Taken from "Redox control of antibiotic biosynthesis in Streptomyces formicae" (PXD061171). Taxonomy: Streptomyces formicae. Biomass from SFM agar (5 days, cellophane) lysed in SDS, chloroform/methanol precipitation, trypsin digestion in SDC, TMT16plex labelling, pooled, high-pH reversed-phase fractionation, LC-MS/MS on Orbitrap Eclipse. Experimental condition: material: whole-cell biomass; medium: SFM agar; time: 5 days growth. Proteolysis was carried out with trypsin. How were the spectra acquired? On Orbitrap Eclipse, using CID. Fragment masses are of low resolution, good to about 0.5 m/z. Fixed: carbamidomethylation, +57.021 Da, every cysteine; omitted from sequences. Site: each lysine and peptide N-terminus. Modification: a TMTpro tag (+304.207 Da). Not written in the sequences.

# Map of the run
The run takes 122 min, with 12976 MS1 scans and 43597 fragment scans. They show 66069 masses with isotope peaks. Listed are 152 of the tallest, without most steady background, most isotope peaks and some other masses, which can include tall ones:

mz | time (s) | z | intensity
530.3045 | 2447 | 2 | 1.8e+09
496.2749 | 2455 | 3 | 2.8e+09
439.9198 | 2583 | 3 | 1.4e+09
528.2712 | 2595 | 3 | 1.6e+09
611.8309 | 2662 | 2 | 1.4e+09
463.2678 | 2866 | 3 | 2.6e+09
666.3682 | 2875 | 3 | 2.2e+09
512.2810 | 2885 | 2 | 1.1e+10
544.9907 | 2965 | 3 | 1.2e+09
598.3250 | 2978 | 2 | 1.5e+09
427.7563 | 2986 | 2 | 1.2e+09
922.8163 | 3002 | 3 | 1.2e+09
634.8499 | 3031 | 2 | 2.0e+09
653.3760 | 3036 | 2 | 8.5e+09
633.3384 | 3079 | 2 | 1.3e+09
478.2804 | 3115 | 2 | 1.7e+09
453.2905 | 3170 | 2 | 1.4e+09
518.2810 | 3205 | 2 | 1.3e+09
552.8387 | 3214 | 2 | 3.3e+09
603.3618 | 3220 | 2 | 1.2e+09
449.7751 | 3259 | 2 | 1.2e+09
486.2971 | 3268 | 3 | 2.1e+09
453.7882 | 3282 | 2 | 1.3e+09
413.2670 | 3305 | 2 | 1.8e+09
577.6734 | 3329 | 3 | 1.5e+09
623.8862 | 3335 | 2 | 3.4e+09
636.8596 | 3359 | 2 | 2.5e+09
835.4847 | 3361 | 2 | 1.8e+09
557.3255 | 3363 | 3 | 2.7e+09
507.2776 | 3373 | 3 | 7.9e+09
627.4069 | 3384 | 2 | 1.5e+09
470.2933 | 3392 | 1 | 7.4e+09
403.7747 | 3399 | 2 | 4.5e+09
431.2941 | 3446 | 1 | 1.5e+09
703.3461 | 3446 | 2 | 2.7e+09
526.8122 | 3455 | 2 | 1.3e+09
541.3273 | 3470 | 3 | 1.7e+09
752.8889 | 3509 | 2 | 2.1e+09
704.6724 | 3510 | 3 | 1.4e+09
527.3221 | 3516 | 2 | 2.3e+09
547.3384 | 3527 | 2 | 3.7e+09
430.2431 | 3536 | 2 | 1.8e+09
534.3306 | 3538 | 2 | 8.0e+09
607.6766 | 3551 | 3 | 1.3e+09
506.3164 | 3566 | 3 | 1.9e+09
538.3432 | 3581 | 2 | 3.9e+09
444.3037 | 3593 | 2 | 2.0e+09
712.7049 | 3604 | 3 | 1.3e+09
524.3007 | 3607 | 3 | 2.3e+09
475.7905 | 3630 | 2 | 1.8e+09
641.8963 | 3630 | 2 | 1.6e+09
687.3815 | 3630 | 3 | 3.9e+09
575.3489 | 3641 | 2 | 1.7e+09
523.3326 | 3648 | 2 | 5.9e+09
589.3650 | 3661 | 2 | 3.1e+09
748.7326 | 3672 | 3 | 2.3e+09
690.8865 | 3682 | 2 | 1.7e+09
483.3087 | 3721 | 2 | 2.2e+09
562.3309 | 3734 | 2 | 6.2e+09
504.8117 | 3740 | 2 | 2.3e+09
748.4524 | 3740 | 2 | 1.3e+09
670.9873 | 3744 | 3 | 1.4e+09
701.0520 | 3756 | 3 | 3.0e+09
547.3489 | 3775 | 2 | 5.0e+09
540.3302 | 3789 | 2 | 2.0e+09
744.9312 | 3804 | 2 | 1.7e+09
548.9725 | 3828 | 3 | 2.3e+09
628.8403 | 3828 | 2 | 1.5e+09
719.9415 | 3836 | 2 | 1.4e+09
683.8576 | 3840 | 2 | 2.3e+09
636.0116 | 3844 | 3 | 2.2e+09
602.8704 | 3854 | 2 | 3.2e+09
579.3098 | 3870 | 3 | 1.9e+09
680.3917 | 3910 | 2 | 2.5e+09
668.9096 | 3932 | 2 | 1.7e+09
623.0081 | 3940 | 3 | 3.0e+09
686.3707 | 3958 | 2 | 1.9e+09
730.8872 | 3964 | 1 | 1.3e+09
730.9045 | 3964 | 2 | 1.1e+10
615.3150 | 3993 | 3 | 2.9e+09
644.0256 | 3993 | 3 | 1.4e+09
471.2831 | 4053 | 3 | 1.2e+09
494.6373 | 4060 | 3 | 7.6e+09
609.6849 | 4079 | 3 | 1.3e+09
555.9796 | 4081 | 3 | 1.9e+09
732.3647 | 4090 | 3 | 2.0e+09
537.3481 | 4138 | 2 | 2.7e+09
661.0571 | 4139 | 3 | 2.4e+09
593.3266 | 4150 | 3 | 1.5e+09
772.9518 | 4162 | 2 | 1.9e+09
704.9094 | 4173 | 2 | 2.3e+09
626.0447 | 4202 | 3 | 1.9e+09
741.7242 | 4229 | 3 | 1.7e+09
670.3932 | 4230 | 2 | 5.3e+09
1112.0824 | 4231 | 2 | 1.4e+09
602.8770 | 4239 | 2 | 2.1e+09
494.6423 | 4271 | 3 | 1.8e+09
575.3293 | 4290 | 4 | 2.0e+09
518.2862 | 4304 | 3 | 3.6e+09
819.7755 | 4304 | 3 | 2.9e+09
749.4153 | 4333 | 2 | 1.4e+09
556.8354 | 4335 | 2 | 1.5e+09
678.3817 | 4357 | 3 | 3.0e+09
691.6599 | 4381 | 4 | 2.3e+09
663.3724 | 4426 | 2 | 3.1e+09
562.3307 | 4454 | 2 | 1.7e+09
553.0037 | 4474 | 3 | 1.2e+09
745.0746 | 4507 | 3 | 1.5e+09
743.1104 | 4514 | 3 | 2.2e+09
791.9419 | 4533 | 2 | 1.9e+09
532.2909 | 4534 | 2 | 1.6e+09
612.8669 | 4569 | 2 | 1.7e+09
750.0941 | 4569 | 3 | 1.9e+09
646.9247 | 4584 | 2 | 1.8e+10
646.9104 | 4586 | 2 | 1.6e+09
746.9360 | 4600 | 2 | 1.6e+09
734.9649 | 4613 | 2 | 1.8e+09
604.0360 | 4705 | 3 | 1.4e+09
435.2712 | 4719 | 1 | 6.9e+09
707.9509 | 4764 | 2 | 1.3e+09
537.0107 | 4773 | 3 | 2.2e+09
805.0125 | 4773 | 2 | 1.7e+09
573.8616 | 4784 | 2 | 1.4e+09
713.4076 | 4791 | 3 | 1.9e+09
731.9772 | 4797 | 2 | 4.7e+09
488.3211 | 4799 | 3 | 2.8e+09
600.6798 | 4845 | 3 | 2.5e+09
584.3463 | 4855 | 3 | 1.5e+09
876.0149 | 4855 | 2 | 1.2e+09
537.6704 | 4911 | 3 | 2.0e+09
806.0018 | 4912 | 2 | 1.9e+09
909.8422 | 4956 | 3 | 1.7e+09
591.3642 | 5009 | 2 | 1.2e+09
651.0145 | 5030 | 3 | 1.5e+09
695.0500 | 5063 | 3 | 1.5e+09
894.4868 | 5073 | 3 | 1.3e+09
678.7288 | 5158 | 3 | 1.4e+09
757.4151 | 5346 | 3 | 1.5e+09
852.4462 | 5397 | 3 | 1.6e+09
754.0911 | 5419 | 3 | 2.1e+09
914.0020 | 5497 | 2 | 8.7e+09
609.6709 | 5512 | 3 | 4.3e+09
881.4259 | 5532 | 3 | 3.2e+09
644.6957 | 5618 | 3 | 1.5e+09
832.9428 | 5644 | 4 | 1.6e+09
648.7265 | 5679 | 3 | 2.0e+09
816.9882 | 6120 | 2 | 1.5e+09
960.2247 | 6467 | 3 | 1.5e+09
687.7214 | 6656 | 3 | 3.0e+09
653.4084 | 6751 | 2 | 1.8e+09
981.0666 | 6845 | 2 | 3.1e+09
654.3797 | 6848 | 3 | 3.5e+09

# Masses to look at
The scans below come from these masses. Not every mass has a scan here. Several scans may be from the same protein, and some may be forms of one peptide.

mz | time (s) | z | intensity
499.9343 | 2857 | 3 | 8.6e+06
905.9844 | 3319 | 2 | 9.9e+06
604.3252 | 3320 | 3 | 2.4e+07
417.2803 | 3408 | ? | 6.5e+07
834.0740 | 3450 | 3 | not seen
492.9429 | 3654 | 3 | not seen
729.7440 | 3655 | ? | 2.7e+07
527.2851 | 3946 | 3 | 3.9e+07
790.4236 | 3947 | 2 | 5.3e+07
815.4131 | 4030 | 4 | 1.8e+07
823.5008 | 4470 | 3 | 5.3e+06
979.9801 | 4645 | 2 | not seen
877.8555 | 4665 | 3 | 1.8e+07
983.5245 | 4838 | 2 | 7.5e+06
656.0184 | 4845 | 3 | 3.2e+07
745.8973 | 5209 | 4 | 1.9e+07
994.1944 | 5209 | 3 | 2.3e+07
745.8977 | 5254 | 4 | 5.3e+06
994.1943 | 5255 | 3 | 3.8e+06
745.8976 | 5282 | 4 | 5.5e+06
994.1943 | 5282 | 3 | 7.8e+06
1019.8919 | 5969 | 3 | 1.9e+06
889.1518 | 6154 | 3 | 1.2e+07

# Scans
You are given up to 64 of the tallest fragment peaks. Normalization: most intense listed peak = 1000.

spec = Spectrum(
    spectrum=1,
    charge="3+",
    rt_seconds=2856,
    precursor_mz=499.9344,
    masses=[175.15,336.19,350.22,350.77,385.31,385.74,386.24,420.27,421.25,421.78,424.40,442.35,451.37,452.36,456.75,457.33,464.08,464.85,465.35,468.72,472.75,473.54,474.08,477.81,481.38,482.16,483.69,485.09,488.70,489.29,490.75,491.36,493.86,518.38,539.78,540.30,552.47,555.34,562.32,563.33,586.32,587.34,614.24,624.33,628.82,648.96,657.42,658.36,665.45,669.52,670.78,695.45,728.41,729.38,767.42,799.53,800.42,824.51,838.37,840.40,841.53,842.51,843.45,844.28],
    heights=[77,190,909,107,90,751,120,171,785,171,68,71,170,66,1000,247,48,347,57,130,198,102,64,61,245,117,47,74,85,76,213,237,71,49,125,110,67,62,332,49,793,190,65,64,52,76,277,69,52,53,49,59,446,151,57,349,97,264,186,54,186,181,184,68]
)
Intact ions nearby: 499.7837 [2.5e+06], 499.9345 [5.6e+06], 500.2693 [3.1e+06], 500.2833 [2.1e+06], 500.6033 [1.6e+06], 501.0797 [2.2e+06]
First choice: DAAHAAAPAWGR
Probability: 0.99
Not ruled out: none in contention
Source protein: Aldehyde dehydrogenase (KY5_0560, A0A291Q245)
Identified fragments: 175.15: y1, 350.22: b4²⁺, 385.74: b5²⁺, 420.27: b1, 421.25: b6²⁺, 456.75: b7²⁺, 468.72: y9²⁺, 489.29: y4, 491.36: b2, 539.78: y11²⁺, 562.32: b3, 563.33: b3+i, 586.32: y5, 587.34: y5+i, 657.42: y6, 658.36: y6+i, 728.41: y7, 729.38: y7+i, 799.53: y8, 800.42: y8+i, 841.53: b6

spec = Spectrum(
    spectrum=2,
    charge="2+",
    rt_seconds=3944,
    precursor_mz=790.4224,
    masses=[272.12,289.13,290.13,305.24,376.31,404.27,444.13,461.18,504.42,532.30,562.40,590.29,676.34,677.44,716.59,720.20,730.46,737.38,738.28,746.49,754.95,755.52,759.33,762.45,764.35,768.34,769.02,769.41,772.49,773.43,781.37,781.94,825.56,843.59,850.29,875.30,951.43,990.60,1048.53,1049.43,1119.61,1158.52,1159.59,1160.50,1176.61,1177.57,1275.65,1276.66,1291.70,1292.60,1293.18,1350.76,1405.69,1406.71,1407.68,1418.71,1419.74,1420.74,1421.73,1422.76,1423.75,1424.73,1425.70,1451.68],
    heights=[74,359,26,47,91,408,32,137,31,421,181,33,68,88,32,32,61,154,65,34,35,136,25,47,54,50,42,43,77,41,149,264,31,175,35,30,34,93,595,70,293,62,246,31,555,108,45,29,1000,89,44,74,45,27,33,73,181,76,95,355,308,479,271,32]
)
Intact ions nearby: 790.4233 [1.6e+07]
First choice: VQPTIFEGDNR
Probability: 0.99
Not ruled out: none in contention
Source protein: Aldehyde dehydrogenase (KY5_0560, A0A291Q245)
Identified fragments: 272.12: y2-NH3, 289.13: y2, 376.31: a1, 404.27: b1 or y3, 444.13: y4-NH3, 461.18: y4, 504.42: a2, 532.30: b2, 590.29: y5, 720.20: y6-NH3, 730.46: b4, 737.38: y6, 738.28: y6+i, 781.37: parent-H2O²⁺, 825.56: b5-H2O, 843.59: b5, 850.29: y7, 951.43: y8, 990.60: b6, 1048.53: y9, 1049.43: y9+i, 1119.61: b7, 1158.52: y10-H2O, 1159.59: y10-NH3 or b8-NH3, 1176.61: y10, 1177.57: y10+i, 1291.70: b9, 1292.60: b9+i, 1405.69: b10, 1406.71: b10+i

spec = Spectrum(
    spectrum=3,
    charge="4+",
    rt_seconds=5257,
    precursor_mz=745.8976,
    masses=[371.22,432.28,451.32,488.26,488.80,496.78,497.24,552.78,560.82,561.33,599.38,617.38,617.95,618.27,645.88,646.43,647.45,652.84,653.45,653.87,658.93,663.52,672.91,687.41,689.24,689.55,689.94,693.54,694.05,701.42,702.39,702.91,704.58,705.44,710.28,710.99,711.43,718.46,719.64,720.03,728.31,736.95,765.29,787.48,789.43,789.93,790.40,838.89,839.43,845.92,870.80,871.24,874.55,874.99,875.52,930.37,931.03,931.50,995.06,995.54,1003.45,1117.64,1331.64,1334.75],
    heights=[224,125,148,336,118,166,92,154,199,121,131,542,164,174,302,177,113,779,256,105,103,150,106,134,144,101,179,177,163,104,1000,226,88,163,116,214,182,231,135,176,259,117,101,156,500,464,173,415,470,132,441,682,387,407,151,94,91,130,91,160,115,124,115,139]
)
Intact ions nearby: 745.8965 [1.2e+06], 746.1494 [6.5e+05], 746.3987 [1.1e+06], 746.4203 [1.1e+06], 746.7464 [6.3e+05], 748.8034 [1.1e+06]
First choice: MEANLEQLAVAESWEN(deam)GKPVR
Probability: 0.95
Not ruled out: none in contention
Source protein: Aldehyde dehydrogenase (KY5_0560, A0A291Q245)
Identified fragments: 371.22: y3, 488.26: y6²⁺, 552.78: y7²⁺, 617.38: b8²⁺, 645.88: y8²⁺, 689.55: y9²⁺, 693.54: b10-H2O²⁺, 702.39: b10²⁺, 789.43: y11²⁺, 839.43: y12²⁺, 845.92: b13²⁺, 874.55: y13²⁺, 931.50: y14²⁺, 995.06: y15²⁺, 1003.45: b15²⁺

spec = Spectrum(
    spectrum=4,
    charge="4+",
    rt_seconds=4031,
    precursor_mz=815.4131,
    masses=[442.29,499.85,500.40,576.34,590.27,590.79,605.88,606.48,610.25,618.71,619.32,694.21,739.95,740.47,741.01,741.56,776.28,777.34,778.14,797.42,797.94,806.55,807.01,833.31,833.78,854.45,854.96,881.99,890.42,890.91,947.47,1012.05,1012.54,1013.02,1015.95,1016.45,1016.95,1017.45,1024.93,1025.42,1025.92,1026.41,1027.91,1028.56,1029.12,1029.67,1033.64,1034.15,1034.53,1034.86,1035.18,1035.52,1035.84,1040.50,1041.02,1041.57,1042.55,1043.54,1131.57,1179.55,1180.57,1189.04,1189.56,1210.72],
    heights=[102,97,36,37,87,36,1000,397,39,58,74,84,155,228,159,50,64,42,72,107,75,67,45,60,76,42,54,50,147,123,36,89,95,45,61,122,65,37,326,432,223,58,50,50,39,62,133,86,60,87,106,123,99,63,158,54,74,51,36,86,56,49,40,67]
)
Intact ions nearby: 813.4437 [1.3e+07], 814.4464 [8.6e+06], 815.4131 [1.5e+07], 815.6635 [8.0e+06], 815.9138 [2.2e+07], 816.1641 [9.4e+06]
First choice: DVFTCN(deam)HGPFANNPGDPDDKK
Probability: 0.90
Not ruled out: none in contention
Source protein: GH64 domain-containing protein (KY5_7068c, A0A291QKP8)
Identified fragments: 442.29: y2²⁺, 499.85: y3²⁺, 590.27: b7²⁺, 605.88: y5²⁺, 694.21: y14³⁺, 739.95: y15³⁺, 741.01: b10²⁺, 797.42: y9²⁺, 854.45: y10²⁺, 890.42: b13²⁺ or y11²⁺, 1012.54: y13²⁺, 1024.93: b16²⁺, 1041.02: y14²⁺, 1042.55: b6, 1043.54: b6+i, 1179.55: b7, 1180.57: b7+i, 1210.72: y5

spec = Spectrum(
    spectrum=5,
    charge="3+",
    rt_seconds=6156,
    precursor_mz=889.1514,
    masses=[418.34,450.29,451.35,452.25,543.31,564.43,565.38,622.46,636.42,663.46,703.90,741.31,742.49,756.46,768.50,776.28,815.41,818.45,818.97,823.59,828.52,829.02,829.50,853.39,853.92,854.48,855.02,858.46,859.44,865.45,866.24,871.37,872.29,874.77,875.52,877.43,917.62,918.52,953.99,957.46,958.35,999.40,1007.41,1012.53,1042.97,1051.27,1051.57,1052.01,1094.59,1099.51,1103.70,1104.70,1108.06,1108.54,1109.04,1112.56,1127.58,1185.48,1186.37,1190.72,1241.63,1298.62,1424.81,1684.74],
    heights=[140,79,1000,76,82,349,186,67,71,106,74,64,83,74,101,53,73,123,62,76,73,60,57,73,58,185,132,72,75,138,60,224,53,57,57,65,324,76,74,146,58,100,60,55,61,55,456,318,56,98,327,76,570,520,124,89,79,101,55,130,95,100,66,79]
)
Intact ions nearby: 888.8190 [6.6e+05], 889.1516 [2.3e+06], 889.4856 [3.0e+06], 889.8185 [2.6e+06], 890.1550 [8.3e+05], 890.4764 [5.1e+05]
First choice: IFGPVVSVSSFNDFDDAIK
Probability: 0.99
Not ruled out: none in contention
Source protein: Aldehyde dehydrogenase (KY5_0560, A0A291Q245)
Identified fragments: 418.34: b1, 451.35: y1, 452.25: y1+i, 564.43: y2, 622.46: b3, 703.90: b11-H2O²⁺, 818.45: b5 or b13-H2O²⁺, 865.45: y5, 917.62: b6, 918.52: b6+i, 1012.53: y6, 1051.27: y17²⁺, 1052.01: b17²⁺, 1103.70: b8, 1104.70: b8+i, 1108.06: b18²⁺, 1127.58: y7, 1190.72: b9, 1241.63: y8, 1424.81: b11

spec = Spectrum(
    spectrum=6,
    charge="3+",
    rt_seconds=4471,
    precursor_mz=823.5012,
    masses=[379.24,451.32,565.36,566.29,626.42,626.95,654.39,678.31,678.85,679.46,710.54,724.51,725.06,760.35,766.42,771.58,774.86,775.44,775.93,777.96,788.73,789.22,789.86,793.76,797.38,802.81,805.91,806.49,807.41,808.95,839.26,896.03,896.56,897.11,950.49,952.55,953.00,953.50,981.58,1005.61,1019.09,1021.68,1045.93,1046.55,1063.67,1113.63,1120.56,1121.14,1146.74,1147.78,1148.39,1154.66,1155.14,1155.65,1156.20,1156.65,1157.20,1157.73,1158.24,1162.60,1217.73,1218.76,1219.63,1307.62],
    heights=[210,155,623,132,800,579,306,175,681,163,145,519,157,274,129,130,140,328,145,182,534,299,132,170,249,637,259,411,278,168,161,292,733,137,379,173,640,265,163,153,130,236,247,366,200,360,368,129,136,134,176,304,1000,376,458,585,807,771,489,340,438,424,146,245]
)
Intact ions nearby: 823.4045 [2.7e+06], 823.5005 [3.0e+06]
First choice: ASENIKPVTLELGGK
Probability: 0.99
Not ruled out: none in contention
Source protein: Aldehyde dehydrogenase (KY5_0560, A0A291Q245)
Identified fragments: 451.32: y1, 565.36: y3, 566.29: y3+i, 626.42: b6²⁺ or y12³⁺, 678.31: y4, 724.51: b8²⁺, 775.44: b9²⁺, 896.03: b11²⁺, 953.00: b12²⁺, 981.58: b13²⁺, 1021.68: y7, 1120.56: y8, 1217.73: y9, 1218.76: y9+i

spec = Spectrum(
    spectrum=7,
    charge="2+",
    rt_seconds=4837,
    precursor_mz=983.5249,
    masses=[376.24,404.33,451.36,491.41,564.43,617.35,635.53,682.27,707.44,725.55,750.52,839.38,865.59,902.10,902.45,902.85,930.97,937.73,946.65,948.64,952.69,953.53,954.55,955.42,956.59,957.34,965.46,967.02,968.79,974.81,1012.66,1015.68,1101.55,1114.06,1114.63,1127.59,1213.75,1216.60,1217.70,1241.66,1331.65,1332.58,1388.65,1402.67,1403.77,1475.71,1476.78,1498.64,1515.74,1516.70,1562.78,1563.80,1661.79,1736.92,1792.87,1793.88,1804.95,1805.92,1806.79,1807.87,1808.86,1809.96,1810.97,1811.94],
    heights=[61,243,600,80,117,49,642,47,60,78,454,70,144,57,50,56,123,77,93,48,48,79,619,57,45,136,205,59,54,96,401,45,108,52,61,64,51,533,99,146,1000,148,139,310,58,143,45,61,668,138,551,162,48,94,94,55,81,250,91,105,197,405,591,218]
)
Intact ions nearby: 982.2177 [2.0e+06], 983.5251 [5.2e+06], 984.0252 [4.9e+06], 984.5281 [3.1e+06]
Compared with scan 5, this peptide measures about 699.40 Da lighter. Recurring here: scan 5's y1, y2, y5, y6, y7 and y8. Moved by the same mass: scan 5's b8 to 404.33 (b1 here), b9 to 491.41 (b2 here), b11 to 725.55 (b4 here).
First choice: VSSFNDFDDAIK
Probability: 0.99
Not ruled out: none in contention
Source protein: Aldehyde dehydrogenase (KY5_0560, A0A291Q245)
Identified fragments: 376.24: a1, 404.33: b1, 451.36: y1, 491.41: b2, 564.43: y2, 635.53: y3, 707.44: b4-H2O, 725.55: b4, 750.52: y4, 839.38: b5, 865.59: y5, 954.55: b6, 955.42: b6+i, 974.81: parent-H2O²⁺, 1012.66: y6, 1101.55: b7, 1127.59: y7, 1216.60: b8, 1217.70: b8+i, 1241.66: y8, 1331.65: b9, 1332.58: b9+i, 1388.65: y9, 1402.67: b10, 1403.77: b10+i, 1475.71: y10, 1476.78: y10+i, 1498.64: b11-NH3, 1515.74: b11, 1516.70: b11+i, 1562.78: y11, 1563.80: y11+i

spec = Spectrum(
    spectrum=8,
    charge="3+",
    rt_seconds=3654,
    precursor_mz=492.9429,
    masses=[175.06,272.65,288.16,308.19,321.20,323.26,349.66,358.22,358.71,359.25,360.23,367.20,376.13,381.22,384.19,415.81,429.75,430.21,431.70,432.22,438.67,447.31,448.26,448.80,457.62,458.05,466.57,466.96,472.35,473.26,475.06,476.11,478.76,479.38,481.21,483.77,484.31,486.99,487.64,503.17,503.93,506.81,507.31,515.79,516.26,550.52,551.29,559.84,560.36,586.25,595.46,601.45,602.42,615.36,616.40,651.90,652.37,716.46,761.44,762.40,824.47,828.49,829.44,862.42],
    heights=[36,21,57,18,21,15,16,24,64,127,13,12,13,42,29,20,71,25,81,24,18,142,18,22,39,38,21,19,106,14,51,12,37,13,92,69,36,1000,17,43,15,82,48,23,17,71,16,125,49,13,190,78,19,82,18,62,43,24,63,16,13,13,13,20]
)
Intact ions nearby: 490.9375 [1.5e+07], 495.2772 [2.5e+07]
First choice: AAPATCELALR
Probability: 0.99
Not ruled out: none in contention
Source protein: GH64 domain-containing protein (KY5_7068c, A0A291QKP8)
Identified fragments: 175.06: y1, 288.16: y2, 358.71: b5²⁺, 359.25: y3, 360.23: y3+i, 381.22: y6²⁺, 429.75: b6-H2O²⁺, 431.70: y7²⁺, 447.31: b2, 448.26: b2+i, 472.35: y4, 473.26: y4+i, 486.99: parent-H2O³⁺, 506.81: y9-H2O²⁺, 515.79: y9²⁺, 559.84: b8²⁺, 595.46: b9²⁺, 601.45: y5, 602.42: y5+i, 615.36: b4, 616.40: b4+i, 651.90: b10²⁺, 716.46: b5, 761.44: y6, 762.40: y6+i

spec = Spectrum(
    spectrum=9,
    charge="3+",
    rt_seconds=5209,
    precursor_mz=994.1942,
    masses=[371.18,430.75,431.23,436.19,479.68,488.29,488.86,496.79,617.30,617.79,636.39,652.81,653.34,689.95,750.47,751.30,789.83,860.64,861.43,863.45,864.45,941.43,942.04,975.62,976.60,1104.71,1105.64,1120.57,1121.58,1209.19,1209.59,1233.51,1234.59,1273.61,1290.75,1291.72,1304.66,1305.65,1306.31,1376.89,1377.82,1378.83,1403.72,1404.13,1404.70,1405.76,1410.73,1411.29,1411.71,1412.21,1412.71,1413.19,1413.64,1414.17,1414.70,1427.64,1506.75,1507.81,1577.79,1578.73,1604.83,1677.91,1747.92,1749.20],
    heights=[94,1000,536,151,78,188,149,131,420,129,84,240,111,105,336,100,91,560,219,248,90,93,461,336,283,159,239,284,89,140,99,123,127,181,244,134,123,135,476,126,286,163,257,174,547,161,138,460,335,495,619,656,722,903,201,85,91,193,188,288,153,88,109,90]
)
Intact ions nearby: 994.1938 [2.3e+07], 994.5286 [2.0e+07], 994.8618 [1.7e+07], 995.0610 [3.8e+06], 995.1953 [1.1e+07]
Same neutral mass as scan 3, in a different charge state. Shared peaks include scan 3's y3, y6²⁺ and y11²⁺.
First choice: MEANLEQLAVAESWEN(deam)GKPVR
Probability: 0.98
Not ruled out: none in contention
Source protein: Aldehyde dehydrogenase (KY5_0560, A0A291Q245)
Identified fragments: 371.18: y3, 430.75: y5²⁺, 436.19: b1, 488.29: y6²⁺, 636.39: b3, 750.47: b4, 751.30: b4+i, 789.83: y11²⁺, 860.64: y5, 863.45: b5, 864.45: b5+i, 975.62: y6, 1104.71: y7, 1120.57: b7, 1121.58: b7+i, 1273.61: y20²⁺ or y8-NH3, 1290.75: y8, 1291.72: y8+i, 1304.66: b9, 1305.65: b18²⁺, 1377.82: y9, 1378.83: y9+i, 1404.13: b20²⁺, 1506.75: y10, 1577.79: y11, 1747.92: y13

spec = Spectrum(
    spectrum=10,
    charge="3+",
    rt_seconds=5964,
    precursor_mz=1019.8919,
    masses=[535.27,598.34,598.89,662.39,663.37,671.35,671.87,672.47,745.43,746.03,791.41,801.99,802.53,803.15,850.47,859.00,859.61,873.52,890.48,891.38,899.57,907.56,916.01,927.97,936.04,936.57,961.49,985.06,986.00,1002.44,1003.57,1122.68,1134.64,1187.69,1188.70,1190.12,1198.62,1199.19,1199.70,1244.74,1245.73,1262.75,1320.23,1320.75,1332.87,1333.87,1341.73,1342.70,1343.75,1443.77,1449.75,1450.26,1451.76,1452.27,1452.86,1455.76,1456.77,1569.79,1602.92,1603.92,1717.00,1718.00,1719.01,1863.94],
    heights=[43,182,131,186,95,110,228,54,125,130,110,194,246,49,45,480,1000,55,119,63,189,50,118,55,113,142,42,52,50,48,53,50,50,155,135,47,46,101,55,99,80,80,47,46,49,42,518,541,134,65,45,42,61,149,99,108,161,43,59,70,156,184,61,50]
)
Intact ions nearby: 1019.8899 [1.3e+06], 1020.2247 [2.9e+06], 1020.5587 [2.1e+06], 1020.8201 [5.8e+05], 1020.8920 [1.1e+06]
First choice: DDKLDFFLNPGPSLVEPAFATR
Probability: 0.99
Not ruled out: none in contention
Source protein: GH64 domain-containing protein (KY5_7068c, A0A291QKP8)
Identified fragments: 535.27: b2, 598.34: b5²⁺, 662.39: y6, 663.37: y6+i, 671.35: y13²⁺, 745.43: b7²⁺, 791.41: y7, 801.99: b8²⁺, 873.52: y8-NH3, 890.48: y8, 891.38: y8+i, 907.56: b10²⁺, 936.04: b11²⁺, 1003.57: y9, 1187.69: y11, 1188.70: y11+i, 1198.62: b16²⁺, 1244.74: y12, 1245.73: y12+i, 1341.73: y13, 1342.70: b6, 1343.75: b6+i, 1455.76: y14, 1602.92: b8, 1603.92: b8+i, 1717.00: b9, 1718.00: b9+i

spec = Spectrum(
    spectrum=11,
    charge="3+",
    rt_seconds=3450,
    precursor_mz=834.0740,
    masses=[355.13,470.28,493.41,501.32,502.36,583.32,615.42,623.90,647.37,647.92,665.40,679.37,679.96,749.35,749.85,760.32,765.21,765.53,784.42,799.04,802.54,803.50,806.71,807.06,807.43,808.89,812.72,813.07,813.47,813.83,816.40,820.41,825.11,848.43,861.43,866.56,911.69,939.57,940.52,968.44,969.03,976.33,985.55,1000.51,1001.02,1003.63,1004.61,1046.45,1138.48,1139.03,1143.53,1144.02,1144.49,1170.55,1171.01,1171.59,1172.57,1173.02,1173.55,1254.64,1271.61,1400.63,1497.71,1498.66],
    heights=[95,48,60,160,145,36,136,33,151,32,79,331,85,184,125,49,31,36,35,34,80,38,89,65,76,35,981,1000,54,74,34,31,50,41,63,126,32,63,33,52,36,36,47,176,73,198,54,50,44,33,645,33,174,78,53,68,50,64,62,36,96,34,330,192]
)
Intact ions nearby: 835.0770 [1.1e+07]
First choice: SIM(ox)LTHPEQPGGATSGDYYR
Probability: 0.99
Not ruled out: none in contention
Source protein: GH64 domain-containing protein (KY5_7068c, A0A291QKP8)
Identified fragments: 501.32: y3, 615.42: b8²⁺, 679.37: b9²⁺, 749.35: y14²⁺, 760.32: y6, 765.53: b4, 820.41: b13²⁺, 861.43: y7, 866.56: b5, 985.55: b6-H2O, 1000.51: b17²⁺, 1003.63: b6, 1004.61: b6+i, 1046.45: y10, 1143.53: y11, 1271.61: y12, 1400.63: y13, 1497.71: y14, 1498.66: y14+i

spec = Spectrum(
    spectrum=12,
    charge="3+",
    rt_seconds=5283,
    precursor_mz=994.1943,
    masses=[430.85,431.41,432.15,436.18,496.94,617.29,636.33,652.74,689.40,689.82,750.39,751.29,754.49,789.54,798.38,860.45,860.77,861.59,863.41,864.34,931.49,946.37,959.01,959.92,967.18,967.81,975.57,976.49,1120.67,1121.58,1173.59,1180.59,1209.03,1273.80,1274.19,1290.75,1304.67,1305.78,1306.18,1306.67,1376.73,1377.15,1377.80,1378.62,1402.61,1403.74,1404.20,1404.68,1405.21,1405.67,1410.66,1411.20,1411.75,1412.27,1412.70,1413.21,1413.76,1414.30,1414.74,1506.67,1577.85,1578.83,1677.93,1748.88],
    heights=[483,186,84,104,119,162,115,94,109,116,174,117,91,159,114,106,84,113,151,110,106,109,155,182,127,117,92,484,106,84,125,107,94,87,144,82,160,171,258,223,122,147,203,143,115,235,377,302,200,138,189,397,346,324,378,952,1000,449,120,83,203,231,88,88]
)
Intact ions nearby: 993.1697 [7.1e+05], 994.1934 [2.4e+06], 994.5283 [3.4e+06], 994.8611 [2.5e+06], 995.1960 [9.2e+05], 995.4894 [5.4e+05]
The same neutral mass as scan 3, at another charge and at about the same time. Recurring here: scan 3's y9²⁺, y11²⁺ and y14²⁺.
First choice: MEANLEQLAVAESWEN(deam)GKPVR
Probability: 0.95
Not ruled out: none in contention
Source protein: Aldehyde dehydrogenase (KY5_0560, A0A291Q245)
Identified fragments: 430.85: y5²⁺, 436.18: b1, 636.33: b3, 689.40: y9²⁺, 750.39: b4, 789.54: y11²⁺, 860.45: y5, 863.41: b5, 931.49: y14²⁺, 975.57: y6, 1120.67: b7, 1121.58: b7+i, 1173.59: y18²⁺, 1209.03: y19²⁺, 1290.75: y8, 1304.67: b9, 1305.78: b18²⁺, 1377.80: y9, 1378.62: y9+i, 1404.20: b20²⁺, 1506.67: y10, 1577.85: y11, 1578.83: y11+i

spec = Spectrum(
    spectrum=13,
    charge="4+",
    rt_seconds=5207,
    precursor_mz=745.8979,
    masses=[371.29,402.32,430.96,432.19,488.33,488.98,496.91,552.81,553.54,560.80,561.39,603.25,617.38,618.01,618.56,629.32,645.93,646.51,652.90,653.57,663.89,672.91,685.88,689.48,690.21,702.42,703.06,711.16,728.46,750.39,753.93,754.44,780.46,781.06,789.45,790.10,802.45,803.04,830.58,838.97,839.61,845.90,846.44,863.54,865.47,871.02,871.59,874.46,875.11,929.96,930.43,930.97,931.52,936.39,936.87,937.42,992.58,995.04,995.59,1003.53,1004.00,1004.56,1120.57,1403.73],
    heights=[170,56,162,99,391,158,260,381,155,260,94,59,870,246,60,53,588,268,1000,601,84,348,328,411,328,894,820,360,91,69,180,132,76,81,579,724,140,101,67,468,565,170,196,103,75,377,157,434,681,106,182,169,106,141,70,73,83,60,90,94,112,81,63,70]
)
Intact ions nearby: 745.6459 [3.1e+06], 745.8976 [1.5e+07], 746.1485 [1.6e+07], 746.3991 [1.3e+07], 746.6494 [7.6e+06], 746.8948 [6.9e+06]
The same precursor as scan 3. Recurring here: scan 3's y3, y6²⁺, y7²⁺, y8²⁺, y9²⁺, y11²⁺, y12²⁺ and y13²⁺.
First choice: MEANLEQLAVAESWEN(deam)GKPVR
Probability: 0.95
Not ruled out: none in contention
Source protein: Aldehyde dehydrogenase (KY5_0560, A0A291Q245)
Identified fragments: 371.29: y3, 402.32: y4²⁺, 430.96: y5²⁺, 488.33: y6²⁺, 496.91: b6²⁺ or y10-H2O³⁺, 552.81: y7²⁺, 560.80: b7²⁺, 645.93: y8²⁺, 663.89: y15³⁺, 689.48: y9²⁺, 702.42: b10²⁺, 750.39: b4, 753.93: y10²⁺, 780.46: y11-H2O²⁺, 789.45: y11²⁺, 802.45: b12²⁺, 838.97: y12²⁺, 845.90: b13²⁺, 863.54: b5, 865.47: y13-H2O²⁺, 874.46: y13²⁺, 929.96: b14-H2O²⁺, 930.97: y14²⁺, 992.58: b6, 1003.53: b15²⁺, 1120.57: b7

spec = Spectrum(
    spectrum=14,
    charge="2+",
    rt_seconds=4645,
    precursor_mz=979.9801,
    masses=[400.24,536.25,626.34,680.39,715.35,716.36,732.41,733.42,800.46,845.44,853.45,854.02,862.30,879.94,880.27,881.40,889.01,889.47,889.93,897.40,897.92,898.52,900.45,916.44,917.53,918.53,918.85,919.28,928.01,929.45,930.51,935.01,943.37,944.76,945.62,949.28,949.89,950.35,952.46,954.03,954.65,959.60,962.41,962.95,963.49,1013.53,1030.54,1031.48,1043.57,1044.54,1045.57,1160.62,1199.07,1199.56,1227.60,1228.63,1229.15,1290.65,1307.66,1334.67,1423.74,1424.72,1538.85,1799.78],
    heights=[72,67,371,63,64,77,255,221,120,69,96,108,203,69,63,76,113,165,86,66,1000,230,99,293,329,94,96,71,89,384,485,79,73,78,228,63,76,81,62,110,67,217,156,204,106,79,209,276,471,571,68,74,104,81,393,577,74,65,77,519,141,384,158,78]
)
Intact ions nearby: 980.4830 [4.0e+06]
First choice: GQYFENPSPVNGQAF
Probability: 0.75
Not ruled out: none in contention
Source protein: Aldehyde dehydrogenase (KY5_0560, A0A291Q245), if the peptide is right
Identified fragments: 536.25: y5, 715.35: y7-NH3, 732.41: y7, 800.46: b4, 898.52: y9-H2O, 916.44: y9, 929.45: b5, 1013.53: y10-NH3, 1030.54: y10, 1043.57: b6, 1227.60: b8, 1307.66: b9-NH3, 1423.74: b10

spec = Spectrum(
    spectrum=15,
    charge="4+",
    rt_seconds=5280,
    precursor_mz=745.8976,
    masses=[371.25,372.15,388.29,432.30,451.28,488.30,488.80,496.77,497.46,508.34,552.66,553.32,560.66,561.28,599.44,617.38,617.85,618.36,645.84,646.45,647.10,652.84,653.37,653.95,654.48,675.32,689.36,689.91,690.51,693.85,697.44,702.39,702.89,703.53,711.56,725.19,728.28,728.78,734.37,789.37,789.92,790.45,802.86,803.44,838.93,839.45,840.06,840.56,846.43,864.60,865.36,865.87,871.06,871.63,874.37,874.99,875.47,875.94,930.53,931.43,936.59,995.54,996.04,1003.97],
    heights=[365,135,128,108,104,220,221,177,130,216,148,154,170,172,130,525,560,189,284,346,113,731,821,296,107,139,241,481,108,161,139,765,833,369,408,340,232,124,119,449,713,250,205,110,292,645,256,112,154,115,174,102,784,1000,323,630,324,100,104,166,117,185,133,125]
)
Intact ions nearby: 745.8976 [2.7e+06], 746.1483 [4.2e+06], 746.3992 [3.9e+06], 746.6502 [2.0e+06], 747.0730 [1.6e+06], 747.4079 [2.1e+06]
Same precursor as scan 3 and at about the same time. Recurring here: that scan's b10²⁺, y3, y11²⁺, y12²⁺ and y13²⁺.
First choice: MEANLEQLAVAESWEN(deam)GKPVR
Probability: 0.90
Not ruled out: none in contention
Source protein: Aldehyde dehydrogenase (KY5_0560, A0A291Q245)
Identified fragments: 371.25: y3, 702.39: b10²⁺, 789.37: y11²⁺, 803.44: y4, 839.45: y12²⁺, 846.43: b5-NH3 or b13²⁺, 874.37: y13²⁺

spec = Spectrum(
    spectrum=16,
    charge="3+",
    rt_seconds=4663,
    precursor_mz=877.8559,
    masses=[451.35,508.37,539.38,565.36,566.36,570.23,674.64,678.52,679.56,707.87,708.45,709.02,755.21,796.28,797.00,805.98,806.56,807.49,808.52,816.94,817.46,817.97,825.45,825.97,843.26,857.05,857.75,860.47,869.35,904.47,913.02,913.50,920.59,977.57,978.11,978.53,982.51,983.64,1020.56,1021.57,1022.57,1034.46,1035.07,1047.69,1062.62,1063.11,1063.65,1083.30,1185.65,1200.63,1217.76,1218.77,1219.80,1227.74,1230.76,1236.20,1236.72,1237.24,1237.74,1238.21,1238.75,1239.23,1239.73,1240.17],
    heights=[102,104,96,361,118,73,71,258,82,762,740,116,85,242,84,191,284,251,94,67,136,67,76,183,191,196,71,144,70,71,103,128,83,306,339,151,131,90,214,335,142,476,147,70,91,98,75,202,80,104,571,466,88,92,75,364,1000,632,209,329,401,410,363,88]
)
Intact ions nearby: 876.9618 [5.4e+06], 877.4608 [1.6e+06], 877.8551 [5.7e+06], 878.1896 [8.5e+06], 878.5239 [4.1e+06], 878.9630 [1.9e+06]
Compared with scan 6, the neutral mass is about 163.06 Da heavier. Recurring here: scan 6's y1, y3, y4, y7 and y9. Shifted by that mass, divided by the ion's charge: that scan's b8²⁺ to 805.98 (b9²⁺ here), b11²⁺ to 977.57 (b12²⁺ here), b12²⁺ to 1034.46 (b13²⁺ here), b13²⁺ to 1063.11 (b14²⁺ here).
First choice: YASENIKPVTLELGGK
Probability: 0.99
Not ruled out: none in contention
Source protein: Aldehyde dehydrogenase (KY5_0560, A0A291Q245)
Identified fragments: 451.35: y1, 508.37: y2, 539.38: b2, 565.36: y3, 566.36: y3+i, 678.52: y4, 679.56: y4+i, 707.87: b7²⁺, 797.00: b9-H2O²⁺, 805.98: b9²⁺, 807.49: y5, 808.52: y5+i, 825.45: y10²⁺, 869.35: b5, 913.50: b11²⁺, 920.59: y6, 977.57: b12²⁺, 982.51: b6, 983.64: b6+i, 1021.57: y7, 1022.57: y7+i, 1034.46: b13²⁺, 1063.11: b14²⁺, 1217.76: y9, 1218.77: y9+i

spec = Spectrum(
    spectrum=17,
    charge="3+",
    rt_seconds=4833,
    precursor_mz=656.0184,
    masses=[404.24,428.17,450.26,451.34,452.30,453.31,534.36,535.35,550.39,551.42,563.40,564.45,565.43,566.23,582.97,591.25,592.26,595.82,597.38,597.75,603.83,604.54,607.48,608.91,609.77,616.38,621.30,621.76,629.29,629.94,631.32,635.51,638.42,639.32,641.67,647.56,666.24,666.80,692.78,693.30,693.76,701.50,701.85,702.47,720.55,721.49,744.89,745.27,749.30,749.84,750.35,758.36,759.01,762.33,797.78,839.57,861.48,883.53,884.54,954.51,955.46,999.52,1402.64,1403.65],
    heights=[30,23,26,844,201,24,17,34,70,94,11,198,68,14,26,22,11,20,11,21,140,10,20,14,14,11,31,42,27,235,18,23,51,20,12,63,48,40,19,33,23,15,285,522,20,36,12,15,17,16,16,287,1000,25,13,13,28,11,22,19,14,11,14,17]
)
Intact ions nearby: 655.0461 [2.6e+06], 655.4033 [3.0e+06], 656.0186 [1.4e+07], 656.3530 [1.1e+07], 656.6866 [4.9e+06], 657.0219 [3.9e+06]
Same neutral mass as scan 7, in a different charge state and at about the same time. Recurring here: scan 7's b1, y1 and y3.
First choice: VSSFNDFDDAIK
Probability: 0.99
Not ruled out: none in contention
Source protein: Aldehyde dehydrogenase (KY5_0560, A0A291Q245)
Identified fragments: 404.24: b1, 451.34: y1, 452.30: y1+i, 550.39: a3, 551.42: b7²⁺, 564.45: y2 or y7²⁺, 621.30: y8²⁺, 635.51: y3, 666.24: b9²⁺, 701.85: b10²⁺, 758.36: b11²⁺

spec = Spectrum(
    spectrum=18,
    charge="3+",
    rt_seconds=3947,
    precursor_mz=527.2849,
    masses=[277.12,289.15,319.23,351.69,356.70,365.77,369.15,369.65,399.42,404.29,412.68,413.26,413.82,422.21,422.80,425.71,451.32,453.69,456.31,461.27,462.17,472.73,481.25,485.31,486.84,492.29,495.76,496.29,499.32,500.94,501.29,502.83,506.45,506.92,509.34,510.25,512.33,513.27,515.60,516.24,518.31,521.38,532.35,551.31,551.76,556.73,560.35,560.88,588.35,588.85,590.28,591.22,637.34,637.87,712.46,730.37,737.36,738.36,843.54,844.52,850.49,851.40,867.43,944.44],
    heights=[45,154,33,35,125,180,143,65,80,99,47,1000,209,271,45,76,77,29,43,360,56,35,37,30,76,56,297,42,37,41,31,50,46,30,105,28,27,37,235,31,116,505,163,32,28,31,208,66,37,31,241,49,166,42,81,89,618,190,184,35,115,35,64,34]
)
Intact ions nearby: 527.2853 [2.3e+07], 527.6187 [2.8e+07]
The same neutral mass as scan 2, at another charge and at about the same time. Recurring here: scan 2's b2, b4, b5, y2, y4, y5, y6 and y7.
First choice: VQPTIFEGDNR
Probability: 0.99
Not ruled out: none in contention
Source protein: Aldehyde dehydrogenase (KY5_0560, A0A291Q245)
Identified fragments: 289.15: y2, 365.77: b4²⁺, 369.15: y6²⁺, 404.29: b1 or y3, 413.26: b5-H2O²⁺, 422.21: b5²⁺, 425.71: y7²⁺, 461.27: y4, 462.17: y4+i, 495.76: b6²⁺, 521.38: parent-H2O³⁺, 532.35: b2, 560.35: b7²⁺, 590.28: y5, 591.22: y5+i, 637.34: b9-H2O²⁺, 712.46: b4-H2O, 730.37: b4, 737.36: y6, 738.36: y6+i, 843.54: b5, 844.52: b5+i, 850.49: y7, 851.40: y7+i

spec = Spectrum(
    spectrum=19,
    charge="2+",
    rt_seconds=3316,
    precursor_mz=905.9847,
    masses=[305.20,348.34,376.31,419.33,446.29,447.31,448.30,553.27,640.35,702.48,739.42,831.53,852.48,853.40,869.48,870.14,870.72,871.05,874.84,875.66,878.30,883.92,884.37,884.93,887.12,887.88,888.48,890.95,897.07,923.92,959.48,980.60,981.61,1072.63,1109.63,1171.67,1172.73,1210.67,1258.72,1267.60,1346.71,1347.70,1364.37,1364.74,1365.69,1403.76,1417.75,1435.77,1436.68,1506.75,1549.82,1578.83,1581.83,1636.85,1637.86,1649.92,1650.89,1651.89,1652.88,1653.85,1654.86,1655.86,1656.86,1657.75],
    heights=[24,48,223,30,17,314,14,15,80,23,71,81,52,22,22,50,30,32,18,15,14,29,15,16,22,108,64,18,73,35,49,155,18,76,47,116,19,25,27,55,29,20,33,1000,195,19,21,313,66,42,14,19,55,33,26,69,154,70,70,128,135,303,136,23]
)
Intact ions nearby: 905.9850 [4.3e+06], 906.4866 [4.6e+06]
First choice: AAPGTEGAIVSYQSR
Probability: 0.99
Not ruled out: none in contention
Source protein: Aldehyde dehydrogenase (KY5_0560, A0A291Q245)
Identified fragments: 348.34: a1, 376.31: b1, 419.33: a2, 447.31: b2, 448.30: b2+i, 553.27: y4, 640.35: y5, 702.48: b5, 739.42: y6, 831.53: b6, 852.48: y7, 853.40: y7+i, 888.48: b7, 897.07: parent-H2O²⁺, 959.48: b8, 980.60: y9, 981.61: y9+i, 1072.63: b9, 1109.63: y10, 1171.67: b10, 1172.73: b10+i, 1210.67: y11, 1258.72: b11, 1267.60: y12, 1346.71: y13-H2O, 1364.74: y13, 1365.69: y13+i, 1403.76: b12-H2O, 1417.75: y14-H2O, 1435.77: y14, 1436.68: y14+i, 1549.82: b13, 1636.85: b14, 1637.86: b14+i

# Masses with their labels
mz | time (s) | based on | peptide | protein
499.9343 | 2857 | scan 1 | DAAHAAAPAWGR | Aldehyde dehydrogenase (A0A291Q245)
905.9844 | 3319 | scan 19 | AAPGTEGAIVSYQSR | Aldehyde dehydrogenase (A0A291Q245)
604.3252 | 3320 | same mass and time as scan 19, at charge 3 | AAPGTEGAIVSYQSR | Aldehyde dehydrogenase (A0A291Q245)
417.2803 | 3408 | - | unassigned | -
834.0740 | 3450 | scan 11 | SIM(ox)LTHPEQPGGATSGDYYR | GH64 domain-containing protein (A0A291QKP8)
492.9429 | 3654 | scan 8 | AAPATCELALR | GH64 domain-containing protein (A0A291QKP8)
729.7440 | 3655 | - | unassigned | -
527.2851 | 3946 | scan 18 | VQPTIFEGDNR | Aldehyde dehydrogenase (A0A291Q245)
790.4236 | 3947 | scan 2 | VQPTIFEGDNR | Aldehyde dehydrogenase (A0A291Q245)
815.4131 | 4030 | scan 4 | DVFTCN(deam)HGPFANNPGDPDDKK | GH64 domain-containing protein (A0A291QKP8)
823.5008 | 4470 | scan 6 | ASENIKPVTLELGGK | Aldehyde dehydrogenase (A0A291Q245)
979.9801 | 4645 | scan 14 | GQYFENPSPVNGQAF (uncertain) | Aldehyde dehydrogenase (A0A291Q245), if the peptide is right
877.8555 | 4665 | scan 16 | YASENIKPVTLELGGK | Aldehyde dehydrogenase (A0A291Q245)
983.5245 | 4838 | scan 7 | VSSFNDFDDAIK | Aldehyde dehydrogenase (A0A291Q245)
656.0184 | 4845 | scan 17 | VSSFNDFDDAIK | Aldehyde dehydrogenase (A0A291Q245)
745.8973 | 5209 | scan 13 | MEANLEQLAVAESWEN(deam)GKPVR | Aldehyde dehydrogenase (A0A291Q245)
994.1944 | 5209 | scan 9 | MEANLEQLAVAESWEN(deam)GKPVR | Aldehyde dehydrogenase (A0A291Q245)
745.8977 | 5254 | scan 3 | MEANLEQLAVAESWEN(deam)GKPVR | Aldehyde dehydrogenase (A0A291Q245)
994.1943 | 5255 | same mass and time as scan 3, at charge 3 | MEANLEQLAVAESWEN(deam)GKPVR | Aldehyde dehydrogenase (A0A291Q245)
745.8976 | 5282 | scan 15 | MEANLEQLAVAESWEN(deam)GKPVR | Aldehyde dehydrogenase (A0A291Q245)
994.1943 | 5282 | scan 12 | MEANLEQLAVAESWEN(deam)GKPVR | Aldehyde dehydrogenase (A0A291Q245)
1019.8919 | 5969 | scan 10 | DDKLDFFLNPGPSLVEPAFATR | GH64 domain-containing protein (A0A291QKP8)
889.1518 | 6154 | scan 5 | IFGPVVSVSSFNDFDDAIK | Aldehyde dehydrogenase (A0A291Q245)

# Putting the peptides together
- Scans 1, 2, 3, 5, 6, 7, 9, 12, 13, 15, 16, 17, 18 and 19: 8 peptides of Aldehyde dehydrogenase (KY5_0560, A0A291Q245). These scans cover residues 5-19, 64-75, 92-112, 252-267, 386-396 and 404-422 of its 507 residues. Scan 14 may belong here too.
- Scans 4, 8, 10 and 11: 4 peptides of GH64 domain-containing protein (KY5_7068c, A0A291QKP8). These scans cover residues 37-47, 124-145, 308-328 and 341-360 of its 412 residues.